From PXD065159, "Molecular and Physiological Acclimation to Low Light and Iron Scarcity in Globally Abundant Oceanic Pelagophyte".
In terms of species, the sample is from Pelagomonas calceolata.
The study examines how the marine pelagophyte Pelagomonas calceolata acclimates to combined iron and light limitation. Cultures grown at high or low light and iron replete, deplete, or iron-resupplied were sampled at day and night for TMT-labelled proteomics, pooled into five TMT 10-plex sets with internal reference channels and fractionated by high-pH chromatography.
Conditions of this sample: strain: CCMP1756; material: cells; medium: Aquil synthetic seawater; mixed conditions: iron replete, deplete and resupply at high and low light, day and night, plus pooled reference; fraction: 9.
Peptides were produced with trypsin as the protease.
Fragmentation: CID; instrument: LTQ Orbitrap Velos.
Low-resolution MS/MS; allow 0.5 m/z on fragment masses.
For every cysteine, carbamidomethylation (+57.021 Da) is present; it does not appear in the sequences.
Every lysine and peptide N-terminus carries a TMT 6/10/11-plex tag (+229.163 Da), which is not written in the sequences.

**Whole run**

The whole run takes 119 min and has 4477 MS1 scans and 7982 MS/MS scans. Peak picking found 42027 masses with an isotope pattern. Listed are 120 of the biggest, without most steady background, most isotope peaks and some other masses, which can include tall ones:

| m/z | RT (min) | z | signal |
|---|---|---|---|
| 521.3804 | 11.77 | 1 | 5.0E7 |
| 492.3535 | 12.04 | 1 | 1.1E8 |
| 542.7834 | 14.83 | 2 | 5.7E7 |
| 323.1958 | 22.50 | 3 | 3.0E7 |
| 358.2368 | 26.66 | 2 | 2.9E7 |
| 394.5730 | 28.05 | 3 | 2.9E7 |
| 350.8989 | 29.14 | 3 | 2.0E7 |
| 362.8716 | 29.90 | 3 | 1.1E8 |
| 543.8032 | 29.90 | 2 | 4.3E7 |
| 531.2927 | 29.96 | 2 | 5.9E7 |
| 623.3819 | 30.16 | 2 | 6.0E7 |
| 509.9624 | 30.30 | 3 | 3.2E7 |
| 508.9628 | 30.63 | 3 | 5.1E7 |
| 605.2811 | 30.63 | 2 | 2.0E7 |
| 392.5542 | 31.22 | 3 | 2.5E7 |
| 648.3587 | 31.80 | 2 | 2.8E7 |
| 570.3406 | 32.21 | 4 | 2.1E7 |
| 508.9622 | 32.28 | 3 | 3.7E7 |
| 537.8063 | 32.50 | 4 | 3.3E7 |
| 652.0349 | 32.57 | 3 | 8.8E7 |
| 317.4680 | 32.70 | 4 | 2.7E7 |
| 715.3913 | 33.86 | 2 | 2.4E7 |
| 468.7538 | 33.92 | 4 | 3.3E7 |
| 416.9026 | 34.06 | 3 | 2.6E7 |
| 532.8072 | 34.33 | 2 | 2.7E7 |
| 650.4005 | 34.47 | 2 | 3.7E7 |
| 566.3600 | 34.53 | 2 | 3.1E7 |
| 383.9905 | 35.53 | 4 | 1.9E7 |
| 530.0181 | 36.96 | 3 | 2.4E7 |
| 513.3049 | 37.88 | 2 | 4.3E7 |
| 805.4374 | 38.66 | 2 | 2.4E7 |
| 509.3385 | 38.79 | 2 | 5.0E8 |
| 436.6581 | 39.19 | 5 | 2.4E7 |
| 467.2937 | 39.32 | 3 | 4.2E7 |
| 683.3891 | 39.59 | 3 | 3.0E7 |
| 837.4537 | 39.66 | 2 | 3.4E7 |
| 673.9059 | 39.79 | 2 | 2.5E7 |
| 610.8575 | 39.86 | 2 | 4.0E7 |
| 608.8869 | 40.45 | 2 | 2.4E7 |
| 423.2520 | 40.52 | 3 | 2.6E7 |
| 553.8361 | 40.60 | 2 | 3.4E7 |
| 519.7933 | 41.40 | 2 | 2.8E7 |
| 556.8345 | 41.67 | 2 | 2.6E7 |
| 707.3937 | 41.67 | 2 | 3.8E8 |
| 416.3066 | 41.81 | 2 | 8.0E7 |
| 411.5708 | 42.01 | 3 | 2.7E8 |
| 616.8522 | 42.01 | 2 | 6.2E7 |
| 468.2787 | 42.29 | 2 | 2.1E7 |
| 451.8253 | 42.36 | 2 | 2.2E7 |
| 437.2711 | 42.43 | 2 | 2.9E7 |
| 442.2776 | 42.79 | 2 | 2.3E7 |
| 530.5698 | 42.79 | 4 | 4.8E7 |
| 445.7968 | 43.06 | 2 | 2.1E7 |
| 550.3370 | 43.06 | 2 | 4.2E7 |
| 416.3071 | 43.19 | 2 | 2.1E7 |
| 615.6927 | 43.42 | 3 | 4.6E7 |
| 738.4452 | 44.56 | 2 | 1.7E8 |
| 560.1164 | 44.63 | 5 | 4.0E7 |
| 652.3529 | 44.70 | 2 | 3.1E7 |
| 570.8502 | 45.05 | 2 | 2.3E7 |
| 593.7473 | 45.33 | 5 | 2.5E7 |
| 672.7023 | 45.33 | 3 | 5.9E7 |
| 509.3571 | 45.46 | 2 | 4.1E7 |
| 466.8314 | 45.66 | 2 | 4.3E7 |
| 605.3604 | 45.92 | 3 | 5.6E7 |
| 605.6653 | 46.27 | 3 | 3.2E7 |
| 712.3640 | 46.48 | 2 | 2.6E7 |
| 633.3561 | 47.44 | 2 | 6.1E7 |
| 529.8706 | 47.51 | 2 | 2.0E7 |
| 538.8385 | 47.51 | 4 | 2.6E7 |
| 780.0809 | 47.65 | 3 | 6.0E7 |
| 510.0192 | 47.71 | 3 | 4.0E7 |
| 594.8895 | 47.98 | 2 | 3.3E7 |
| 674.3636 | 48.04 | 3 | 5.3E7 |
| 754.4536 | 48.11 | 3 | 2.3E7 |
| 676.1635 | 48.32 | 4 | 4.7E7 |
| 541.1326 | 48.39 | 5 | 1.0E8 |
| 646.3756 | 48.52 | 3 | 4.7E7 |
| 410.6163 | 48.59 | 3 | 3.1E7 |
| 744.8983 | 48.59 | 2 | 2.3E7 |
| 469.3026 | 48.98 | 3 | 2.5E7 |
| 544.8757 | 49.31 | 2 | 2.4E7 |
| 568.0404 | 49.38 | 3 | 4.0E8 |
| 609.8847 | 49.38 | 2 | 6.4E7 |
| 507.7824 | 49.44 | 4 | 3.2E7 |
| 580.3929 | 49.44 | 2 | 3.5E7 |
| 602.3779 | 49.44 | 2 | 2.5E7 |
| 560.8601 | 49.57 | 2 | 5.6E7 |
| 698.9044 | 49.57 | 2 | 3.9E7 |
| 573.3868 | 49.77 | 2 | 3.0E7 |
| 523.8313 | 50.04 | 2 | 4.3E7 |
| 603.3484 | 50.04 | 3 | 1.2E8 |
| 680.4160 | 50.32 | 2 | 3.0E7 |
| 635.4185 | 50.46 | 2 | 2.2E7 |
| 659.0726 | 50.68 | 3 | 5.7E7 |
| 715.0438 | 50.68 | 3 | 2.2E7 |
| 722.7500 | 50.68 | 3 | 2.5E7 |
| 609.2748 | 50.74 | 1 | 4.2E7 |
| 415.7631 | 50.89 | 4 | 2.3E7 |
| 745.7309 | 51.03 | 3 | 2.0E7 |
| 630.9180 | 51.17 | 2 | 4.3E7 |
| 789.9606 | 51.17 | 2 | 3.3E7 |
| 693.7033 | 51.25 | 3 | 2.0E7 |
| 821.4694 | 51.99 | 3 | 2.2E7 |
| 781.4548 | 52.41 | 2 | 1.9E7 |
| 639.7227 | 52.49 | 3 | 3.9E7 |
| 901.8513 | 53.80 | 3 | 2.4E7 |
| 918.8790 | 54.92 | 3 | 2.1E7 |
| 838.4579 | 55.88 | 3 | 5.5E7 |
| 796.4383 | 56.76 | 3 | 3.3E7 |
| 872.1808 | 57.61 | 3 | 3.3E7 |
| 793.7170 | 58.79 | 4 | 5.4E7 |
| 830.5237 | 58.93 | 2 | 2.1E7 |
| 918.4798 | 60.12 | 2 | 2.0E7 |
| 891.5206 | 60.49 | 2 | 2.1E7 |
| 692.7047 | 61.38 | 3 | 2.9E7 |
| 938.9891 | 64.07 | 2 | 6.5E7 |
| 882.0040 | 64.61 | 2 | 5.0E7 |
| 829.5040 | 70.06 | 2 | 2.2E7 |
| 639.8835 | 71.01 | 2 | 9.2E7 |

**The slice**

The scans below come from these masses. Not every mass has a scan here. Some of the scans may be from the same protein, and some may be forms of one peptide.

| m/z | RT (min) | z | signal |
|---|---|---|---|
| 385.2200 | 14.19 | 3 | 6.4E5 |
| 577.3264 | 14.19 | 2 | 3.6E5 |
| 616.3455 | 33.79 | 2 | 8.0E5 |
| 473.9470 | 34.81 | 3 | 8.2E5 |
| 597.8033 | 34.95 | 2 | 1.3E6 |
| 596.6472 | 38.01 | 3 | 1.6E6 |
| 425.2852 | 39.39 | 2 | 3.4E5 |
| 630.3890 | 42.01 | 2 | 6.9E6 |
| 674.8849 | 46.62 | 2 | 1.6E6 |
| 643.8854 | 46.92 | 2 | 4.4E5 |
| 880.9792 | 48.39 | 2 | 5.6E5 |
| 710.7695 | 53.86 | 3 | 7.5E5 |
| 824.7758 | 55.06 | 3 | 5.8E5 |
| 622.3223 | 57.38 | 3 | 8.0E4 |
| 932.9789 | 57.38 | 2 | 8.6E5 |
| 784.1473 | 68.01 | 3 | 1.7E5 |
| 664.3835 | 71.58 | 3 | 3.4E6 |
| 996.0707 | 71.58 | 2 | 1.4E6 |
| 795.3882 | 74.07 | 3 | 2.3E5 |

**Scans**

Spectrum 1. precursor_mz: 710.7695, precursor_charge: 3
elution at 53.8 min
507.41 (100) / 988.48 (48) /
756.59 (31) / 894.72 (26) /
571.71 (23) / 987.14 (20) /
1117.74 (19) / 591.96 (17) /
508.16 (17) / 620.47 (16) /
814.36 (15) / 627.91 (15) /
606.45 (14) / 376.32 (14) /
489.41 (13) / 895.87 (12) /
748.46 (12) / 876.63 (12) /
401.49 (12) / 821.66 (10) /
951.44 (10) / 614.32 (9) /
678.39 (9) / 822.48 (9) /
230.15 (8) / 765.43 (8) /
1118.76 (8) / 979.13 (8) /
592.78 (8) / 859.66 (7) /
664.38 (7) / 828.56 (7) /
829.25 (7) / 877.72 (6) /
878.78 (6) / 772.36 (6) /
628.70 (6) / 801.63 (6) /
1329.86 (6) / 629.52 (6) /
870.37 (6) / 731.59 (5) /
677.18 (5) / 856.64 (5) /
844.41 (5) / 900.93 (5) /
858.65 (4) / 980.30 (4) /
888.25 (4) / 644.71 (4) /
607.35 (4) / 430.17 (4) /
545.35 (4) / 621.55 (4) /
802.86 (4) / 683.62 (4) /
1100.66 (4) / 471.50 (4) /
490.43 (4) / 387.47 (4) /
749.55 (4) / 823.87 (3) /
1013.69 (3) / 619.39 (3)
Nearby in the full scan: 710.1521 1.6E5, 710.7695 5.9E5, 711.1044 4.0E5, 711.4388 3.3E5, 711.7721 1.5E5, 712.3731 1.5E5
Best match: TLKPDQIQQMLK (firm, 99%)
Protein: STI1 domain-containing protein (PCAL00307_LOCUS3128, A0A7S3ZMM0)
Ions assigned: 376.32 is y1, 401.49 is b3++, 489.41 is y2, 490.43 is y2 isotope, 507.41 is b5++, 571.71 is b6++, 620.47 is y3, 621.55 is y3 isotope, 627.91 is b7++, 748.46 is y4, 749.55 is y4 isotope, 801.63 is b3, 821.66 is b10++, 858.65 is y5-H2O, 876.63 is y5, 877.72 is y5 isotope, 1013.69 is b5, 1100.66 is y7-NH3, 1117.74 is y7, 1118.76 is y7 isotope, 1329.86 is y9

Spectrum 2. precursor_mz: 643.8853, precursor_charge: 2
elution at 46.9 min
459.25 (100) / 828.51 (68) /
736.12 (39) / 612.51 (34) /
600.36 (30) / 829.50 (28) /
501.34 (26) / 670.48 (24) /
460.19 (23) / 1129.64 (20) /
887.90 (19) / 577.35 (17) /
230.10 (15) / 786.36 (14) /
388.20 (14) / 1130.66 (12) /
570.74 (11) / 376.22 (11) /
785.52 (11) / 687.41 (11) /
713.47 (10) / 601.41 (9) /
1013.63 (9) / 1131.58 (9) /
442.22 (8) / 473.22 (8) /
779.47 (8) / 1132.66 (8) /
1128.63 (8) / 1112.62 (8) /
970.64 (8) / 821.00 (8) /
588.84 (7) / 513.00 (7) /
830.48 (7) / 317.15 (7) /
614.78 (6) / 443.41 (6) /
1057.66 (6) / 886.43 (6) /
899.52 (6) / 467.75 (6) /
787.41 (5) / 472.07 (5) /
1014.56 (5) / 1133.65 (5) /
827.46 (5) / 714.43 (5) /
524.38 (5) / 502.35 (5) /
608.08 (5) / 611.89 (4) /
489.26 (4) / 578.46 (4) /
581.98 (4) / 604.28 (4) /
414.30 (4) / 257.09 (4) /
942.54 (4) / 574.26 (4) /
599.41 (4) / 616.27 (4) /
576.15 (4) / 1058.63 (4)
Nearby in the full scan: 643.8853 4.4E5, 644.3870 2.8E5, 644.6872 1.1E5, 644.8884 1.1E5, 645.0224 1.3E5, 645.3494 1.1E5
Best match: SALVLDGGAVR (firm, 99%)
Protein: Phospholipid-transporting ATPase (PECAL_5P22250, A0A8J2T0X8)
Ions assigned: 230.10 is y5++, 257.09 is y2-NH3, 317.15 is b1, 388.20 is b2, 442.22 is y5-NH3, 459.25 is y5, 460.19 is y5 isotope, 473.22 is a3, 501.34 is b3, 502.35 is b3 isotope, 574.26 is y6, 600.36 is b4, 601.41 is b4 isotope, 687.41 is y7, 713.47 is b5, 714.43 is b5 isotope, 786.36 is y8, 787.41 is y8 isotope, 828.51 is b6, 829.50 is b6 isotope, 899.52 is y9, 942.54 is b8, 970.64 is y10, 1013.63 is b9, 1014.56 is b9 isotope, 1112.62 is b10

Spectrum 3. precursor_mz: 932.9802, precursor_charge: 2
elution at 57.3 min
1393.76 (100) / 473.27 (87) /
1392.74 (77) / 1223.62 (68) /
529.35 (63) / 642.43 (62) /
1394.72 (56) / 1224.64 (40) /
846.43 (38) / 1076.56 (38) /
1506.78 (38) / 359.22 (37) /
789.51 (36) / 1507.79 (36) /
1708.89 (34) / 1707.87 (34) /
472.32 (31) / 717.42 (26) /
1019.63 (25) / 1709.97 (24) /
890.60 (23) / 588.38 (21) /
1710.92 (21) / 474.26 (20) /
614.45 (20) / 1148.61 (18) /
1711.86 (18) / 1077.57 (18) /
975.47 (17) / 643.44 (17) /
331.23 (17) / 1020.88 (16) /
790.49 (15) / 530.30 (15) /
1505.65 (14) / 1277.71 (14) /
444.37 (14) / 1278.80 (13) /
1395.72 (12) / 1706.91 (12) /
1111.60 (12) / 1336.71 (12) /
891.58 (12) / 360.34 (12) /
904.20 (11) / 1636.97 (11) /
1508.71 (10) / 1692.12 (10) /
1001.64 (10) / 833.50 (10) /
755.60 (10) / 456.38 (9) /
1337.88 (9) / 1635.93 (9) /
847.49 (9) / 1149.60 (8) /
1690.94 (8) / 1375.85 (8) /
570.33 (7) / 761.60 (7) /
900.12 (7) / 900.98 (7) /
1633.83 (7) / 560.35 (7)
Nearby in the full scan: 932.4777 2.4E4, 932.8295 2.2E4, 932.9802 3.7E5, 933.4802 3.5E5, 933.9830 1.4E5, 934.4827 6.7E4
Best match: EIGIFTEEEDIQGR (firm, 99%)
Protein: P-type Ca(2+) transporter (PCAL00307_LOCUS8079, A0A7S3ZSM2)
Ions assigned: 331.23 is a1, 359.22 is b1, 444.37 is a2, 456.38 is y4-NH3, 472.32 is b2, 473.27 is y4, 474.26 is y4 isotope, 529.35 is b3, 530.30 is b3 isotope, 570.33 is y5-H2O, 588.38 is y5, 614.45 is a4, 642.43 is b4, 643.44 is b4 isotope, 717.42 is y6, 761.60 is a5, 789.51 is b5, 790.49 is b5 isotope, 846.43 is y7, 847.49 is y7 isotope, 890.60 is b6, 891.58 is b6 isotope, 975.47 is y8, 1001.64 is b7-H2O, 1019.63 is b7, 1076.56 is y9, 1077.57 is y9 isotope, 1148.61 is b8, 1149.60 is b8 isotope, 1223.62 is y10, 1224.64 is y10 isotope, 1277.71 is b9, 1278.80 is b9 isotope, 1336.71 is y11, 1337.88 is y11 isotope, 1392.74 is b10, 1393.76 is y12, 1394.72 is y12 isotope, 1506.78 is y13, 1507.79 is y13 isotope, 1633.83 is b12, 1690.94 is b13, 1692.12 is b13 isotope

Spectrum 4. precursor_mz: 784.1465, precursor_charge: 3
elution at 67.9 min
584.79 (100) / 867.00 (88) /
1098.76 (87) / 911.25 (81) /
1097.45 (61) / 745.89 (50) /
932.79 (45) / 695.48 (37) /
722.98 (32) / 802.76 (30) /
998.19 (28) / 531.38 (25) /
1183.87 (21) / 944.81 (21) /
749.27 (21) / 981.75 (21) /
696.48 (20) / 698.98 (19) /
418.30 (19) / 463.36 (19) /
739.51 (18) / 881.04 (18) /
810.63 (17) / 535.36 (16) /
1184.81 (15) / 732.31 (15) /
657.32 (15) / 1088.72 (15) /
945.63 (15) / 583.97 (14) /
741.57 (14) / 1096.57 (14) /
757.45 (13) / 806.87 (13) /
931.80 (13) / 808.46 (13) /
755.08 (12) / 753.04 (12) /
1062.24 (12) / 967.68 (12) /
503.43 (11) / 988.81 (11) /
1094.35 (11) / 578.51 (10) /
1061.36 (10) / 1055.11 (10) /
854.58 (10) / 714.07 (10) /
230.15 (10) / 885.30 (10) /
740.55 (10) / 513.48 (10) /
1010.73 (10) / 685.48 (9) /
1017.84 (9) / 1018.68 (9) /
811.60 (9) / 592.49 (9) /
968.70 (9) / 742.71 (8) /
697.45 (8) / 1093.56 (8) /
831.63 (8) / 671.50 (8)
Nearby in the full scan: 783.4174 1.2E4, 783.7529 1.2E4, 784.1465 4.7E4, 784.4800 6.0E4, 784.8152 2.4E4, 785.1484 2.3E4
Best match: STLPLLTLDKAFESK (good, 90%)
Protein: Band 7 domain-containing protein (PECAL_2P18880, A0A8J2WVD5)
Ions assigned: 418.30 is b2, 463.36 is y2, 503.43 is a3, 531.38 is b3, 592.49 is y3 or b9++, 739.51 is y4, 740.55 is y4 isotope, 741.57 is b5, 742.71 is b5 isotope, 749.27 is y9++, 806.87 is b11++, 810.63 is y5, 811.60 is y5 isotope, 854.58 is b6, 944.81 is b13++, 1017.84 is y14++, 1183.87 is b9, 1184.81 is b9 isotope

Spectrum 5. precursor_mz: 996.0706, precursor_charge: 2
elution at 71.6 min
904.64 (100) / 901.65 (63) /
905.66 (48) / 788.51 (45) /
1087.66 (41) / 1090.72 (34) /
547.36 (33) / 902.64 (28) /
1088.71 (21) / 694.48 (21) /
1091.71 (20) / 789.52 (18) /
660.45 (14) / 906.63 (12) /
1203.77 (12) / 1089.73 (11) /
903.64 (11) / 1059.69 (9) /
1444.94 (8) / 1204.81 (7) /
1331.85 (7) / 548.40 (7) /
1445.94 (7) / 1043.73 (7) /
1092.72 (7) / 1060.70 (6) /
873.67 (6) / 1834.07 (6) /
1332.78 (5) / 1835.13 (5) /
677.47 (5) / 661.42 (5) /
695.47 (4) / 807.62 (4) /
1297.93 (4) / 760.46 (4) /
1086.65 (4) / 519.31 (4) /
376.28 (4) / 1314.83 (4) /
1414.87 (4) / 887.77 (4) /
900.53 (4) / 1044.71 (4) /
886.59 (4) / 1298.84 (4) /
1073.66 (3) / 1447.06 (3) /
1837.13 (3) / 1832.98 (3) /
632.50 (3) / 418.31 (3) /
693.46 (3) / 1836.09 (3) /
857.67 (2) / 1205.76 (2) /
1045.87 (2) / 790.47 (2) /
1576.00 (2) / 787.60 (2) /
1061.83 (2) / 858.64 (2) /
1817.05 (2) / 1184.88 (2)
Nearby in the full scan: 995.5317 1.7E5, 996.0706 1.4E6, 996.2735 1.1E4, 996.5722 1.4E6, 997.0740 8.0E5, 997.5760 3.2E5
Best match: STELQLWPIFGNK (firm, 99%)
Protein: Major facilitator superfamily (MFS) profile domain-containing protein (PCAL00307_LOCUS97, A0A6S8R2E0)
Ions assigned: 376.28 is y1, 418.31 is b2, 519.31 is a3, 547.36 is b3 or y3, 632.50 is a4, 660.45 is b4, 661.42 is b4 isotope, 677.47 is y4-NH3, 694.48 is y4, 695.47 is y4 isotope, 760.46 is a5, 787.60 is y11++, 788.51 is b5, 807.62 is y5, 873.67 is a6, 886.59 is y6-H2O, 901.65 is b6, 902.64 is b6 isotope, 904.64 is y6, 905.66 is y6 isotope, 1059.69 is a7, 1073.66 is y7-NH3, 1087.66 is b7, 1088.71 is b7 isotope, 1090.72 is y7, 1091.71 is y7 isotope, 1184.88 is b8, 1203.77 is y8, 1204.81 is y8 isotope, 1297.93 is b9, 1298.84 is b9 isotope, 1314.83 is y9-NH3, 1331.85 is y9, 1332.78 is y9 isotope, 1444.94 is y10, 1445.94 is y10 isotope

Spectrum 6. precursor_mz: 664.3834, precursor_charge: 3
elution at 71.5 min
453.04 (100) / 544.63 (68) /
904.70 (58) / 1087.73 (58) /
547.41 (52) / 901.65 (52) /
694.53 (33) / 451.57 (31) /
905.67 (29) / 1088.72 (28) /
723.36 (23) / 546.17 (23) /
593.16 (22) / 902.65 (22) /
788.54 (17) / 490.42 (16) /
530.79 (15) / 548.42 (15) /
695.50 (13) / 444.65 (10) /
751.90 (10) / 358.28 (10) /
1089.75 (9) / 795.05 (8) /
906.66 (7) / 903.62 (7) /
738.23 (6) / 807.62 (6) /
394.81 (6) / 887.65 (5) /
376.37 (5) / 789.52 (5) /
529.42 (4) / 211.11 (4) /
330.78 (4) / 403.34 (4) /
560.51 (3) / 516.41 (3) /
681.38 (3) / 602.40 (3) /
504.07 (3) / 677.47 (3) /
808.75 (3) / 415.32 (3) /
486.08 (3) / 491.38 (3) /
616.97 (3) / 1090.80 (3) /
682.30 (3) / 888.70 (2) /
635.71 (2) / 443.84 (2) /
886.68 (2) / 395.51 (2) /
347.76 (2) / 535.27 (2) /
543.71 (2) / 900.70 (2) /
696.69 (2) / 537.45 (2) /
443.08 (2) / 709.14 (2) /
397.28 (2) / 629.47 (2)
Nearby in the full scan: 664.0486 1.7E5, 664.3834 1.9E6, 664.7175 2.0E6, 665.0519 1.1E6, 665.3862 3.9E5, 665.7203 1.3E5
Same neutral mass as scan 5, at another charge and at about the same time. The peaks in common include that scan's b5, b6, b7, y1, y4, y5 and y6.
Best match: STELQLWPIFGNK (firm, 99%)
Protein: Major facilitator superfamily (MFS) profile domain-containing protein (PCAL00307_LOCUS97, A0A6S8R2E0)
Ions assigned: 358.28 is y1-H2O, 376.37 is y1, 451.57 is b6++, 453.04 is y6++, 490.42 is y2, 491.38 is y2 isotope, 544.63 is b7++, 546.17 is y7++, 547.41 is y3 or b3, 593.16 is b8++, 602.40 is y8++, 677.47 is y4-NH3, 694.53 is y4, 695.50 is y4 isotope, 723.36 is y10++ or b10++, 751.90 is b11++, 788.54 is b5, 789.52 is b5 isotope, 807.62 is y5, 887.65 is y6-NH3, 888.70 is y6-NH3 isotope, 901.65 is b6, 902.65 is b6 isotope, 904.70 is y6, 905.67 is y6 isotope, 1087.73 is b7, 1088.72 is b7 isotope

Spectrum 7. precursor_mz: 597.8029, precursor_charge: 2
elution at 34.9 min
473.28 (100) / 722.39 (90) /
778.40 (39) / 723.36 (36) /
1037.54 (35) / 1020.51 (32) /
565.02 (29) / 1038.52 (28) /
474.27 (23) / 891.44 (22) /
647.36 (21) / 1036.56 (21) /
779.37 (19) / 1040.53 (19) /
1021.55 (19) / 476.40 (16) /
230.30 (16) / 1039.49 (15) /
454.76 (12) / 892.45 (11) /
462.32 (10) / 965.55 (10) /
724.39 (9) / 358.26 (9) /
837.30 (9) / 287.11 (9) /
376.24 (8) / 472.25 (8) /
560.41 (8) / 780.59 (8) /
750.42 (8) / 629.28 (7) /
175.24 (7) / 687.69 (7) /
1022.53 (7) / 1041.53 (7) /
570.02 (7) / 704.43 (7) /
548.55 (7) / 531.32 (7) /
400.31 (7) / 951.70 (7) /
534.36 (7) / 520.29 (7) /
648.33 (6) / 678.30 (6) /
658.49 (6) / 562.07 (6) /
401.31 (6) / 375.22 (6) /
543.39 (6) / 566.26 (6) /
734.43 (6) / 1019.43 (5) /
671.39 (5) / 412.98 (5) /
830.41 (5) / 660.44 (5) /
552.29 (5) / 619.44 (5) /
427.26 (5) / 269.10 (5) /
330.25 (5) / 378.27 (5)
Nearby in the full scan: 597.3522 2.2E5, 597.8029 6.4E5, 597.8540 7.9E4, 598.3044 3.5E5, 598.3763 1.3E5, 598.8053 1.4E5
Best match: GADSSMLER (firm, 99%)
Protein: Phospholipid-transporting ATPase (PECAL_5P22250, A0A8J2T0X8)
Ions assigned: 175.24 is y1, 287.11 is b1 or y2-NH3, 330.25 is a2, 358.26 is b2, 400.31 is y3-NH3, 454.76 is y8++, 473.28 is b3, 474.27 is b3 isotope, 531.32 is y4-NH3, 560.41 is b4, 629.28 is b5-H2O, 647.36 is b5, 648.33 is b5 isotope, 704.43 is y6-H2O, 722.39 is y6, 723.36 is y6 isotope, 750.42 is a6, 778.40 is b6, 779.37 is b6 isotope, 837.30 is y7, 891.44 is b7, 892.45 is b7 isotope, 1020.51 is b8, 1021.55 is b8 isotope

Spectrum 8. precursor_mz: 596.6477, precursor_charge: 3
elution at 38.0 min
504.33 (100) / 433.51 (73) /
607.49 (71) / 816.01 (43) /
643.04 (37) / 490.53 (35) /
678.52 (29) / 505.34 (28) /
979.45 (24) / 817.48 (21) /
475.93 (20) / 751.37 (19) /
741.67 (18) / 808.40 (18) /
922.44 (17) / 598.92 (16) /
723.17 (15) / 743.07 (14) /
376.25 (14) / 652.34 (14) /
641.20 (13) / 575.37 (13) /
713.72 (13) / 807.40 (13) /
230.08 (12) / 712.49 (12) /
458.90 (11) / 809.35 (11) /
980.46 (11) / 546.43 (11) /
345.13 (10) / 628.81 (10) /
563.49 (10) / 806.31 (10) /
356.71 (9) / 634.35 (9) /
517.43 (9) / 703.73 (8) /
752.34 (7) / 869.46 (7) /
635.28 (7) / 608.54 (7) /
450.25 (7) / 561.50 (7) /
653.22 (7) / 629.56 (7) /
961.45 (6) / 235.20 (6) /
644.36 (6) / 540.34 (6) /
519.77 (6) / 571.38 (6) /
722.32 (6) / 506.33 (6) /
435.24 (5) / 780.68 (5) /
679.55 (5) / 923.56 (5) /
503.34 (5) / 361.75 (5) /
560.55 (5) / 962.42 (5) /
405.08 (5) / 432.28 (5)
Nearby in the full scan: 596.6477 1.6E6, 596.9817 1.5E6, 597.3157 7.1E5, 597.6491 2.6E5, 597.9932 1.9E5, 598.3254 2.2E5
Best match: DFCVGNGPHAAGK (firm, 99%)
Protein: Tectonic domain-containing protein (PECAL_6P09370, A0A8J2X759)
Ions assigned: 345.13 is b1, 356.71 is y5++, 376.25 is y1, 490.53 is b7++ or y8++, 504.33 is y3, 505.34 is y3 isotope, 575.37 is y4, 607.49 is b9++, 643.04 is b10++, 652.34 is b3, 653.22 is b3 isotope, 678.52 is b11++, 712.49 is y5, 722.32 is y12++, 751.37 is b4, 752.34 is b4 isotope, 808.40 is b5, 809.35 is b5 isotope, 922.44 is b6, 923.56 is b6 isotope, 961.45 is b7-H2O, 979.45 is b7

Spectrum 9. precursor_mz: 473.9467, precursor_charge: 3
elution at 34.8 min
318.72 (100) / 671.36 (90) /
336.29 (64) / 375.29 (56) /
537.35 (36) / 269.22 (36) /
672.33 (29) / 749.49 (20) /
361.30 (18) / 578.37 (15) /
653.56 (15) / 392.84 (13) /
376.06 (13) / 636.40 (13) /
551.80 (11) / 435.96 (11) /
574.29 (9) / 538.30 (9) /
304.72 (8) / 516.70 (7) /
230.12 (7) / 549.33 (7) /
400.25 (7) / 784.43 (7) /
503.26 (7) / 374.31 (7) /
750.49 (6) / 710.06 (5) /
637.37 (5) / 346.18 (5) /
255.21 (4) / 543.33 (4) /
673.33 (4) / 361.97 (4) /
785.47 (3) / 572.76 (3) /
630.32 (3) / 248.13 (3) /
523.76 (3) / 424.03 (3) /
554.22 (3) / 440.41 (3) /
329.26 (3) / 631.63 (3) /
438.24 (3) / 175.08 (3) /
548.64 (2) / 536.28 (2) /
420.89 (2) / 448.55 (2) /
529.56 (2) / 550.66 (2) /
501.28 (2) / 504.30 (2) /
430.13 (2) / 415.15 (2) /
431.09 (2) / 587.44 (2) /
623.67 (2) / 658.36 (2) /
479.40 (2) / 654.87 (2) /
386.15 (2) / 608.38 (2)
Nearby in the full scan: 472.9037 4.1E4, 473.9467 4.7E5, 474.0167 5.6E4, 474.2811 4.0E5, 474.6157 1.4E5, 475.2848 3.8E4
Best match: VAHVLPAEAQR (firm, 99%)
Protein: Phospholipid-transporting ATPase (PECAL_5P22250, A0A8J2T0X8)
Ions assigned: 175.08 is y1, 269.22 is b3++, 318.72 is b4++, 329.26 is b1, 336.29 is y6++, 374.31 is y3, 375.29 is b5++, 392.84 is y7++, 400.25 is b2, 503.26 is y4, 504.30 is y4 isotope, 537.35 is b3, 538.30 is b3 isotope, 574.29 is y5, 636.40 is b4, 637.37 is b4 isotope, 671.36 is y6, 672.33 is y6 isotope, 749.49 is b5, 750.49 is b5 isotope, 784.43 is y7, 785.47 is y7 isotope

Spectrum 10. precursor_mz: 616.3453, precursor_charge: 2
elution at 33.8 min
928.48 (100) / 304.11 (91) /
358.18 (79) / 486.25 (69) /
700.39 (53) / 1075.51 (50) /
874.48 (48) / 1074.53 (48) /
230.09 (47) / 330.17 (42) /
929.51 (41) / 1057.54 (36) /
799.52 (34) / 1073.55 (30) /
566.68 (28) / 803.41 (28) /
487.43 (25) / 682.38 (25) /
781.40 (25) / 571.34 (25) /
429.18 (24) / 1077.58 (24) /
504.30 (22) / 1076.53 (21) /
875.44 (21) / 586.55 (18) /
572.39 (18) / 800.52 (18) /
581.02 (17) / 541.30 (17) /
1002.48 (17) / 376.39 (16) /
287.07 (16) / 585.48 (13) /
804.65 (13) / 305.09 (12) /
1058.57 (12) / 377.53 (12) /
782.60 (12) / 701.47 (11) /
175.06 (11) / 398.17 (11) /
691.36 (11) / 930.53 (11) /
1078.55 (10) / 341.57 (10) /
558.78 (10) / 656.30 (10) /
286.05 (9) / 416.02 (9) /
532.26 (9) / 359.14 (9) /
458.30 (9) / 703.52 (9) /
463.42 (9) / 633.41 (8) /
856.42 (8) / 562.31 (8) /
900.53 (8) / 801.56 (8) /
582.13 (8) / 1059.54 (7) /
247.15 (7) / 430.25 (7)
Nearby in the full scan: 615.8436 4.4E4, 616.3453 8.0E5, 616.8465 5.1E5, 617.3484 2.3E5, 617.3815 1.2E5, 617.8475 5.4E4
Best match: QAGLTVEER (firm, 99%)
Protein: DNA-(apurinic or apyrimidinic site) endonuclease (PECAL_6P02170, A0A8J2SW52)
Ions assigned: 175.06 is y1, 287.07 is y2-NH3, 304.11 is y2, 330.17 is a1, 358.18 is b1, 359.14 is b1 isotope, 429.18 is b2, 430.25 is b2 isotope, 458.30 is a3, 486.25 is b3, 487.43 is b3 isotope, 532.26 is y4, 571.34 is a4, 633.41 is y5, 682.38 is b5-H2O, 700.39 is b5, 701.47 is b5 isotope, 781.40 is b6-H2O, 782.60 is b6-H2O isotope, 799.52 is b6, 800.52 is b6 isotope, 803.41 is y7, 856.42 is y8-H2O, 874.48 is y8, 875.44 is y8 isotope, 900.53 is a7, 928.48 is b7, 929.51 is b7 isotope, 1057.54 is b8, 1058.57 is b8 isotope

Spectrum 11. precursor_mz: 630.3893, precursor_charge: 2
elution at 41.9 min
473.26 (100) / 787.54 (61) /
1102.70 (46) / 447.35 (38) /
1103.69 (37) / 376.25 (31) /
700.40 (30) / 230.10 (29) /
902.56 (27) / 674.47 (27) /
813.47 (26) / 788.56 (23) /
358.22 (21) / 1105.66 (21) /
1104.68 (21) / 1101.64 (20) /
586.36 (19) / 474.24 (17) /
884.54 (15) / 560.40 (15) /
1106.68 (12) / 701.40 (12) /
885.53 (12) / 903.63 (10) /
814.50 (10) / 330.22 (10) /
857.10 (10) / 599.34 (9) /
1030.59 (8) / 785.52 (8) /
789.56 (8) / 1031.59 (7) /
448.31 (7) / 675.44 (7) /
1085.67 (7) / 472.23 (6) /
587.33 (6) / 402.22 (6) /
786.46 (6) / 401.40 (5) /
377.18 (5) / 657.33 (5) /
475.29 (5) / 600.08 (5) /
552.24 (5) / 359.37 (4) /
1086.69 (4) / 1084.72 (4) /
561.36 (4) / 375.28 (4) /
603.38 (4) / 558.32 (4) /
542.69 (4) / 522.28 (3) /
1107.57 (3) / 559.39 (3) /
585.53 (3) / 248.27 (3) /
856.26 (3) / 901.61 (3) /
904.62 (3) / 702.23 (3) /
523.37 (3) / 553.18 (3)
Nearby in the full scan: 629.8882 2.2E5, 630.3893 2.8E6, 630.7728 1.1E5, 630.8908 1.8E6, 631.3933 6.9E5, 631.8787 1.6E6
Best match: QDLNIAK (firm, 99%)
Protein: Major facilitator superfamily (MFS) profile domain-containing protein (PCAL00307_LOCUS97, A0A6S8R2E0)
Ions assigned: 330.22 is a1, 358.22 is b1, 359.37 is b1 isotope, 376.25 is y1, 377.18 is y1 isotope, 447.35 is y2, 448.31 is y2 isotope, 473.26 is b2, 474.24 is b2 isotope, 558.32 is a3, 560.40 is y3, 561.36 is y3 isotope, 586.36 is b3, 587.33 is b3 isotope, 657.33 is y4-NH3, 674.47 is y4, 675.44 is y4 isotope, 700.40 is b4, 701.40 is b4 isotope, 785.52 is a5, 787.54 is y5, 788.56 is y5 isotope, 813.47 is b5, 814.50 is b5 isotope, 884.54 is b6, 902.56 is y6, 903.63 is y6 isotope

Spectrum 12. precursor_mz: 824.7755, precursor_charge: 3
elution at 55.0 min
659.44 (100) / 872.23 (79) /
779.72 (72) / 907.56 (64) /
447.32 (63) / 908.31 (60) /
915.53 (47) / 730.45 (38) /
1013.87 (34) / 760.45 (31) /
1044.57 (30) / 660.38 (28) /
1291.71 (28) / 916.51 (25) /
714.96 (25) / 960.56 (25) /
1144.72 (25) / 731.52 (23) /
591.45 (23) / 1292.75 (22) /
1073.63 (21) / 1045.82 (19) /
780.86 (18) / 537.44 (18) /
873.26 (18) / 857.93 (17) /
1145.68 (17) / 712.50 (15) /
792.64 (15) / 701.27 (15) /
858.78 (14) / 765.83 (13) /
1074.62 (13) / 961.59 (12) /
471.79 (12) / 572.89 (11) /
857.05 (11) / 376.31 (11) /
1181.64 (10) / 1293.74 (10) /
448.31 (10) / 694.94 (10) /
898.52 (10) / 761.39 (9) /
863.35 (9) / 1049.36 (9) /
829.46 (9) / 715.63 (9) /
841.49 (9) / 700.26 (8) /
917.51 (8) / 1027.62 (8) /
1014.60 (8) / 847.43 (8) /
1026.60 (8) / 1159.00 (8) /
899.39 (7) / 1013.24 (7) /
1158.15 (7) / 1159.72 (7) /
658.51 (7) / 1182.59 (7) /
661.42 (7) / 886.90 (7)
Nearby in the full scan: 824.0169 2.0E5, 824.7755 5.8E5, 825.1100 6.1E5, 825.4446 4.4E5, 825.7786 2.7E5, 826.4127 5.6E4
Best match: TNSLDSLIAFHEGQAPDAK (firm, 99%)
Protein: Uncharacterized protein (PCAL00307_LOCUS20891, A0A7S4A6K2)
Ions assigned: 376.31 is y1, 447.32 is y2, 448.31 is y2 isotope, 572.89 is b9++, 591.45 is y9++, 659.44 is y4, 660.38 is y4 isotope, 700.26 is y11++, 714.96 is b11++ or y18+++, 730.45 is y5, 731.52 is y5 isotope, 760.45 is b5, 761.39 is b5 isotope, 779.72 is b12++, 829.46 is b6-H2O, 841.49 is y6-NH3, 847.43 is b6, 857.05 is y14++, 872.23 is b14++, 898.52 is y7-NH3 or b15-H2O++, 907.56 is b15++, 915.53 is y7, 916.51 is y7 isotope, 960.56 is b7, 961.59 is b7 isotope, 1013.87 is b17++, 1014.60 is y17++, 1026.60 is y8-H2O, 1044.57 is y8, 1049.36 is b18++, 1073.63 is b8, 1074.62 is b8 isotope, 1144.72 is b9, 1145.68 is b9 isotope, 1181.64 is y9, 1182.59 is y9 isotope, 1291.71 is b10, 1292.75 is b10 isotope

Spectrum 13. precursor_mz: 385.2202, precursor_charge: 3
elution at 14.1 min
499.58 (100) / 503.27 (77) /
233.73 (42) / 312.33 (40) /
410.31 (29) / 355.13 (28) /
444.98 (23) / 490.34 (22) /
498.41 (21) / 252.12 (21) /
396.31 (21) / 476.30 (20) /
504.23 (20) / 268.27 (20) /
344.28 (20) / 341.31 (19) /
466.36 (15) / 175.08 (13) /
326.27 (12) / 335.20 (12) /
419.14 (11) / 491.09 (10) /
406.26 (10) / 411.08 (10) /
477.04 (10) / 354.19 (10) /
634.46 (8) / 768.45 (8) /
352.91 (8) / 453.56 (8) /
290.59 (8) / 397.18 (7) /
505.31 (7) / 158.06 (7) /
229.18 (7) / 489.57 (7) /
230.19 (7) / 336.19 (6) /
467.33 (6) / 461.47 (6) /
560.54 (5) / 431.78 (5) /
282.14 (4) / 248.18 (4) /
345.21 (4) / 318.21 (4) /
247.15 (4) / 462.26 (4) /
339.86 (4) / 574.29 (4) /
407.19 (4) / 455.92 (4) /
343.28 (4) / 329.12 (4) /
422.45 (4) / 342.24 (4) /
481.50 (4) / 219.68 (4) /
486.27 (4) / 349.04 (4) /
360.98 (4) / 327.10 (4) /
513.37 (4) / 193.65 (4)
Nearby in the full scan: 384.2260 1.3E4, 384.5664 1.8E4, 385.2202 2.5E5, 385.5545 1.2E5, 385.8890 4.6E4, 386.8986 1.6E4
Best match: RPPAPACR (firm, 99%)
Protein: Tectonic domain-containing protein (PECAL_6P09370, A0A8J2X759)
Ions assigned: 175.08 is y1, 252.12 is y4++, 326.27 is b4++, 335.20 is y2, 406.26 is y3, 407.19 is y3 isotope, 410.31 is b6++, 466.36 is b2-NH3, 467.33 is b2-NH3 isotope, 490.34 is b7++, 503.27 is y4, 504.23 is y4 isotope, 574.29 is y5, 768.45 is y7

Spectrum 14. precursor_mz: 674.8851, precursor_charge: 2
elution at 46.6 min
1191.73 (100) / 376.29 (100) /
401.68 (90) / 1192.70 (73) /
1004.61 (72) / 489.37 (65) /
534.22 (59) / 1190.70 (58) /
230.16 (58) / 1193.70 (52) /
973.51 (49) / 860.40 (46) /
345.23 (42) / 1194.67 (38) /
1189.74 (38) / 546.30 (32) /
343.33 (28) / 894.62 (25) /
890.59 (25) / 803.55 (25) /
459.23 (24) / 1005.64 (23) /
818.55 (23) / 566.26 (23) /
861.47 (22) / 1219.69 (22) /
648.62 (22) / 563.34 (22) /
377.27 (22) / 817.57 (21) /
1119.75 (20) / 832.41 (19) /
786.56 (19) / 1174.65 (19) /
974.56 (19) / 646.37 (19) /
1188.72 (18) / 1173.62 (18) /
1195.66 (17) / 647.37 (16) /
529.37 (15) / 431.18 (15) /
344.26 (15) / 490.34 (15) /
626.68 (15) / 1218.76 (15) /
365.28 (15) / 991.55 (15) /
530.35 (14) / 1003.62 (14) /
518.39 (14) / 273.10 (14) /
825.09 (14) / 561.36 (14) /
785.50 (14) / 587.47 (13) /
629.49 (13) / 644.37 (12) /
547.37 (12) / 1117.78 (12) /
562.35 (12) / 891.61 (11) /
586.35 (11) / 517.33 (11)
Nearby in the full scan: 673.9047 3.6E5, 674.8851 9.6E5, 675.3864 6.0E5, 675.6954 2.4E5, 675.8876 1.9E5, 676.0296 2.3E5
Best match: DNSQWLK (fair, 65%)
Protein: Tectonic domain-containing protein (PECAL_6P09370, A0A8J2X759), if the peptide is right
Ions assigned: 345.23 is b1, 376.29 is y1, 377.27 is y1 isotope, 431.18 is a2, 459.23 is b2, 489.37 is y2, 490.34 is y2 isotope, 518.39 is a3, 546.30 is b3, 547.37 is b3 isotope, 646.37 is a4, 803.55 is y4, 832.41 is a5, 860.40 is b5, 861.47 is b5 isotope, 890.59 is y5, 891.61 is y5 isotope, 973.51 is b6, 974.56 is b6 isotope, 1004.61 is y6, 1005.64 is y6 isotope

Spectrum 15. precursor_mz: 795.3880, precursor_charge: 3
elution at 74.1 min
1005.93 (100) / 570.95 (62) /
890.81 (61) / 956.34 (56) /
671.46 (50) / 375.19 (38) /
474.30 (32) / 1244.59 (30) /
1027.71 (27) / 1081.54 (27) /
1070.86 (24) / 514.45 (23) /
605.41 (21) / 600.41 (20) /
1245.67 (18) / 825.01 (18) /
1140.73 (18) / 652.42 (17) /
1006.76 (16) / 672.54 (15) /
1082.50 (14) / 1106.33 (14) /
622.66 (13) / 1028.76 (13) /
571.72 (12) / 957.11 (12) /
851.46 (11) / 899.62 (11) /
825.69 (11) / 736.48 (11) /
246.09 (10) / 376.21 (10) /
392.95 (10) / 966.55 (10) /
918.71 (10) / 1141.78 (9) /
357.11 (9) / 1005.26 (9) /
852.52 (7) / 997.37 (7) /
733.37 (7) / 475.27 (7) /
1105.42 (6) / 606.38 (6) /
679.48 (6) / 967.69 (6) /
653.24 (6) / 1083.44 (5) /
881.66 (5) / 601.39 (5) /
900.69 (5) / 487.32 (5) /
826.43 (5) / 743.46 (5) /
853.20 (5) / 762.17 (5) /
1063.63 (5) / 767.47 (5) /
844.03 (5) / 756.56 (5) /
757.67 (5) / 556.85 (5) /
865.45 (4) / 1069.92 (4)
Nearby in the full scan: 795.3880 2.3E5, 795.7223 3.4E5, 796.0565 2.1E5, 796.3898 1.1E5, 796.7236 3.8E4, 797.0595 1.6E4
Best match: AWLALDQLYDDDMMVEAR (firm, 99%)
Protein: STI1 domain-containing protein (PCAL00307_LOCUS3128, A0A7S3ZMM0)
Ions assigned: 246.09 is y2, 375.19 is y3, 376.21 is y3 isotope, 392.95 is b5++, 474.30 is y4, 475.27 is y4 isotope, 487.32 is b2, 514.45 is b7++, 570.95 is b8++, 600.41 is b3, 601.39 is b3 isotope, 605.41 is y5, 606.38 is y5 isotope, 622.66 is y10++, 652.42 is b9++, 671.46 is b4, 672.54 is b4 isotope, 679.48 is y11++, 736.48 is y6, 743.46 is y12++, 756.56 is a5, 767.47 is b11++, 825.01 is b12++, 851.46 is y7, 852.52 is y7 isotope, 890.81 is b13++, 899.62 is b6, 900.69 is b6 isotope, 956.34 is b14++, 966.55 is y8, 967.69 is y8 isotope, 1005.93 is b15++, 1027.71 is b7, 1028.76 is b7 isotope, 1081.54 is y9, 1082.50 is y9 isotope, 1140.73 is b8, 1141.78 is b8 isotope, 1244.59 is y10, 1245.67 is y10 isotope

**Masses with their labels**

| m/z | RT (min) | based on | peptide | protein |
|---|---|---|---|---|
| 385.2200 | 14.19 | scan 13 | RPPAPACR | Tectonic domain-containing protein (A0A8J2X759) |
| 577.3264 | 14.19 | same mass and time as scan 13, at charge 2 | RPPAPACR | Tectonic domain-containing protein (A0A8J2X759) |
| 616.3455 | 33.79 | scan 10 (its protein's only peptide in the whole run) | QAGLTVEER | DNA-(apurinic or apyrimidinic site) endonuclease (A0A8J2SW52) (rests on one peptide) |
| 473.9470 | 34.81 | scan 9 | VAHVLPAEAQR | Phospholipid-transporting ATPase (A0A8J2T0X8) |
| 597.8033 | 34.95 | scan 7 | GADSSMLER | Phospholipid-transporting ATPase (A0A8J2T0X8) |
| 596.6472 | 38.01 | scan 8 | DFCVGNGPHAAGK | Tectonic domain-containing protein (A0A8J2X759) |
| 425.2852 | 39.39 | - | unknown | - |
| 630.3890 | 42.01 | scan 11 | QDLNIAK | Major facilitator superfamily (MFS) profile domain-containing protein (A0A6S8R2E0) |
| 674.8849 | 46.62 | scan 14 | DNSQWLK (uncertain) | Tectonic domain-containing protein (A0A8J2X759), if the peptide is right |
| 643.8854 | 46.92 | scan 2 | SALVLDGGAVR | Phospholipid-transporting ATPase (A0A8J2T0X8) |
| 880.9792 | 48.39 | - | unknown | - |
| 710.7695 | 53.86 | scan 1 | TLKPDQIQQMLK | STI1 domain-containing protein (A0A7S3ZMM0) |
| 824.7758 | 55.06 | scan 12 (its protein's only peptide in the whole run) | TNSLDSLIAFHEGQAPDAK | Uncharacterized protein (A0A7S4A6K2) (rests on one peptide) |
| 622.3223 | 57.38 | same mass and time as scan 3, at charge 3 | EIGIFTEEEDIQGR | P-type Ca(2+) transporter (A0A7S3ZSM2) |
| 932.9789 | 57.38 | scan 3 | EIGIFTEEEDIQGR | P-type Ca(2+) transporter (A0A7S3ZSM2) |
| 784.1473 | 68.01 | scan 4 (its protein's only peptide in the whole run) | STLPLLTLDKAFESK | Band 7 domain-containing protein (A0A8J2WVD5) (rests on one peptide) |
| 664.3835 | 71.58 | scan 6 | STELQLWPIFGNK | Major facilitator superfamily (MFS) profile domain-containing protein (A0A6S8R2E0) |
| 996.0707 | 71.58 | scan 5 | STELQLWPIFGNK | Major facilitator superfamily (MFS) profile domain-containing protein (A0A6S8R2E0) |
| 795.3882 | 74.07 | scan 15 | AWLALDQLYDDDMMVEAR | STI1 domain-containing protein (A0A7S3ZMM0) |

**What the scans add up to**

- Scans 1 and 15: 2 peptides of STI1 domain-containing protein (PCAL00307_LOCUS3128, A0A7S3ZMM0). These scans cover residues 51-62 and 235-252 of its 263 residues.
- Scans 2, 7 and 9: 3 peptides of Phospholipid-transporting ATPase (PECAL_5P22250, A0A8J2T0X8). These scans cover residues 636-644, 864-874 and 1255-1265 of its 1278 residues.
- Scans 5, 6 and 11: 2 peptides of Major facilitator superfamily (MFS) profile domain-containing protein (PCAL00307_LOCUS97, A0A6S8R2E0). These scans cover residues 48-60 and 97-103 of its 491 residues.
- Scans 8 and 13: 2 peptides of Tectonic domain-containing protein (PECAL_6P09370, A0A8J2X759). These scans cover residues 400-407 and 541-553 of its 727 residues. Scan 14 may belong here too.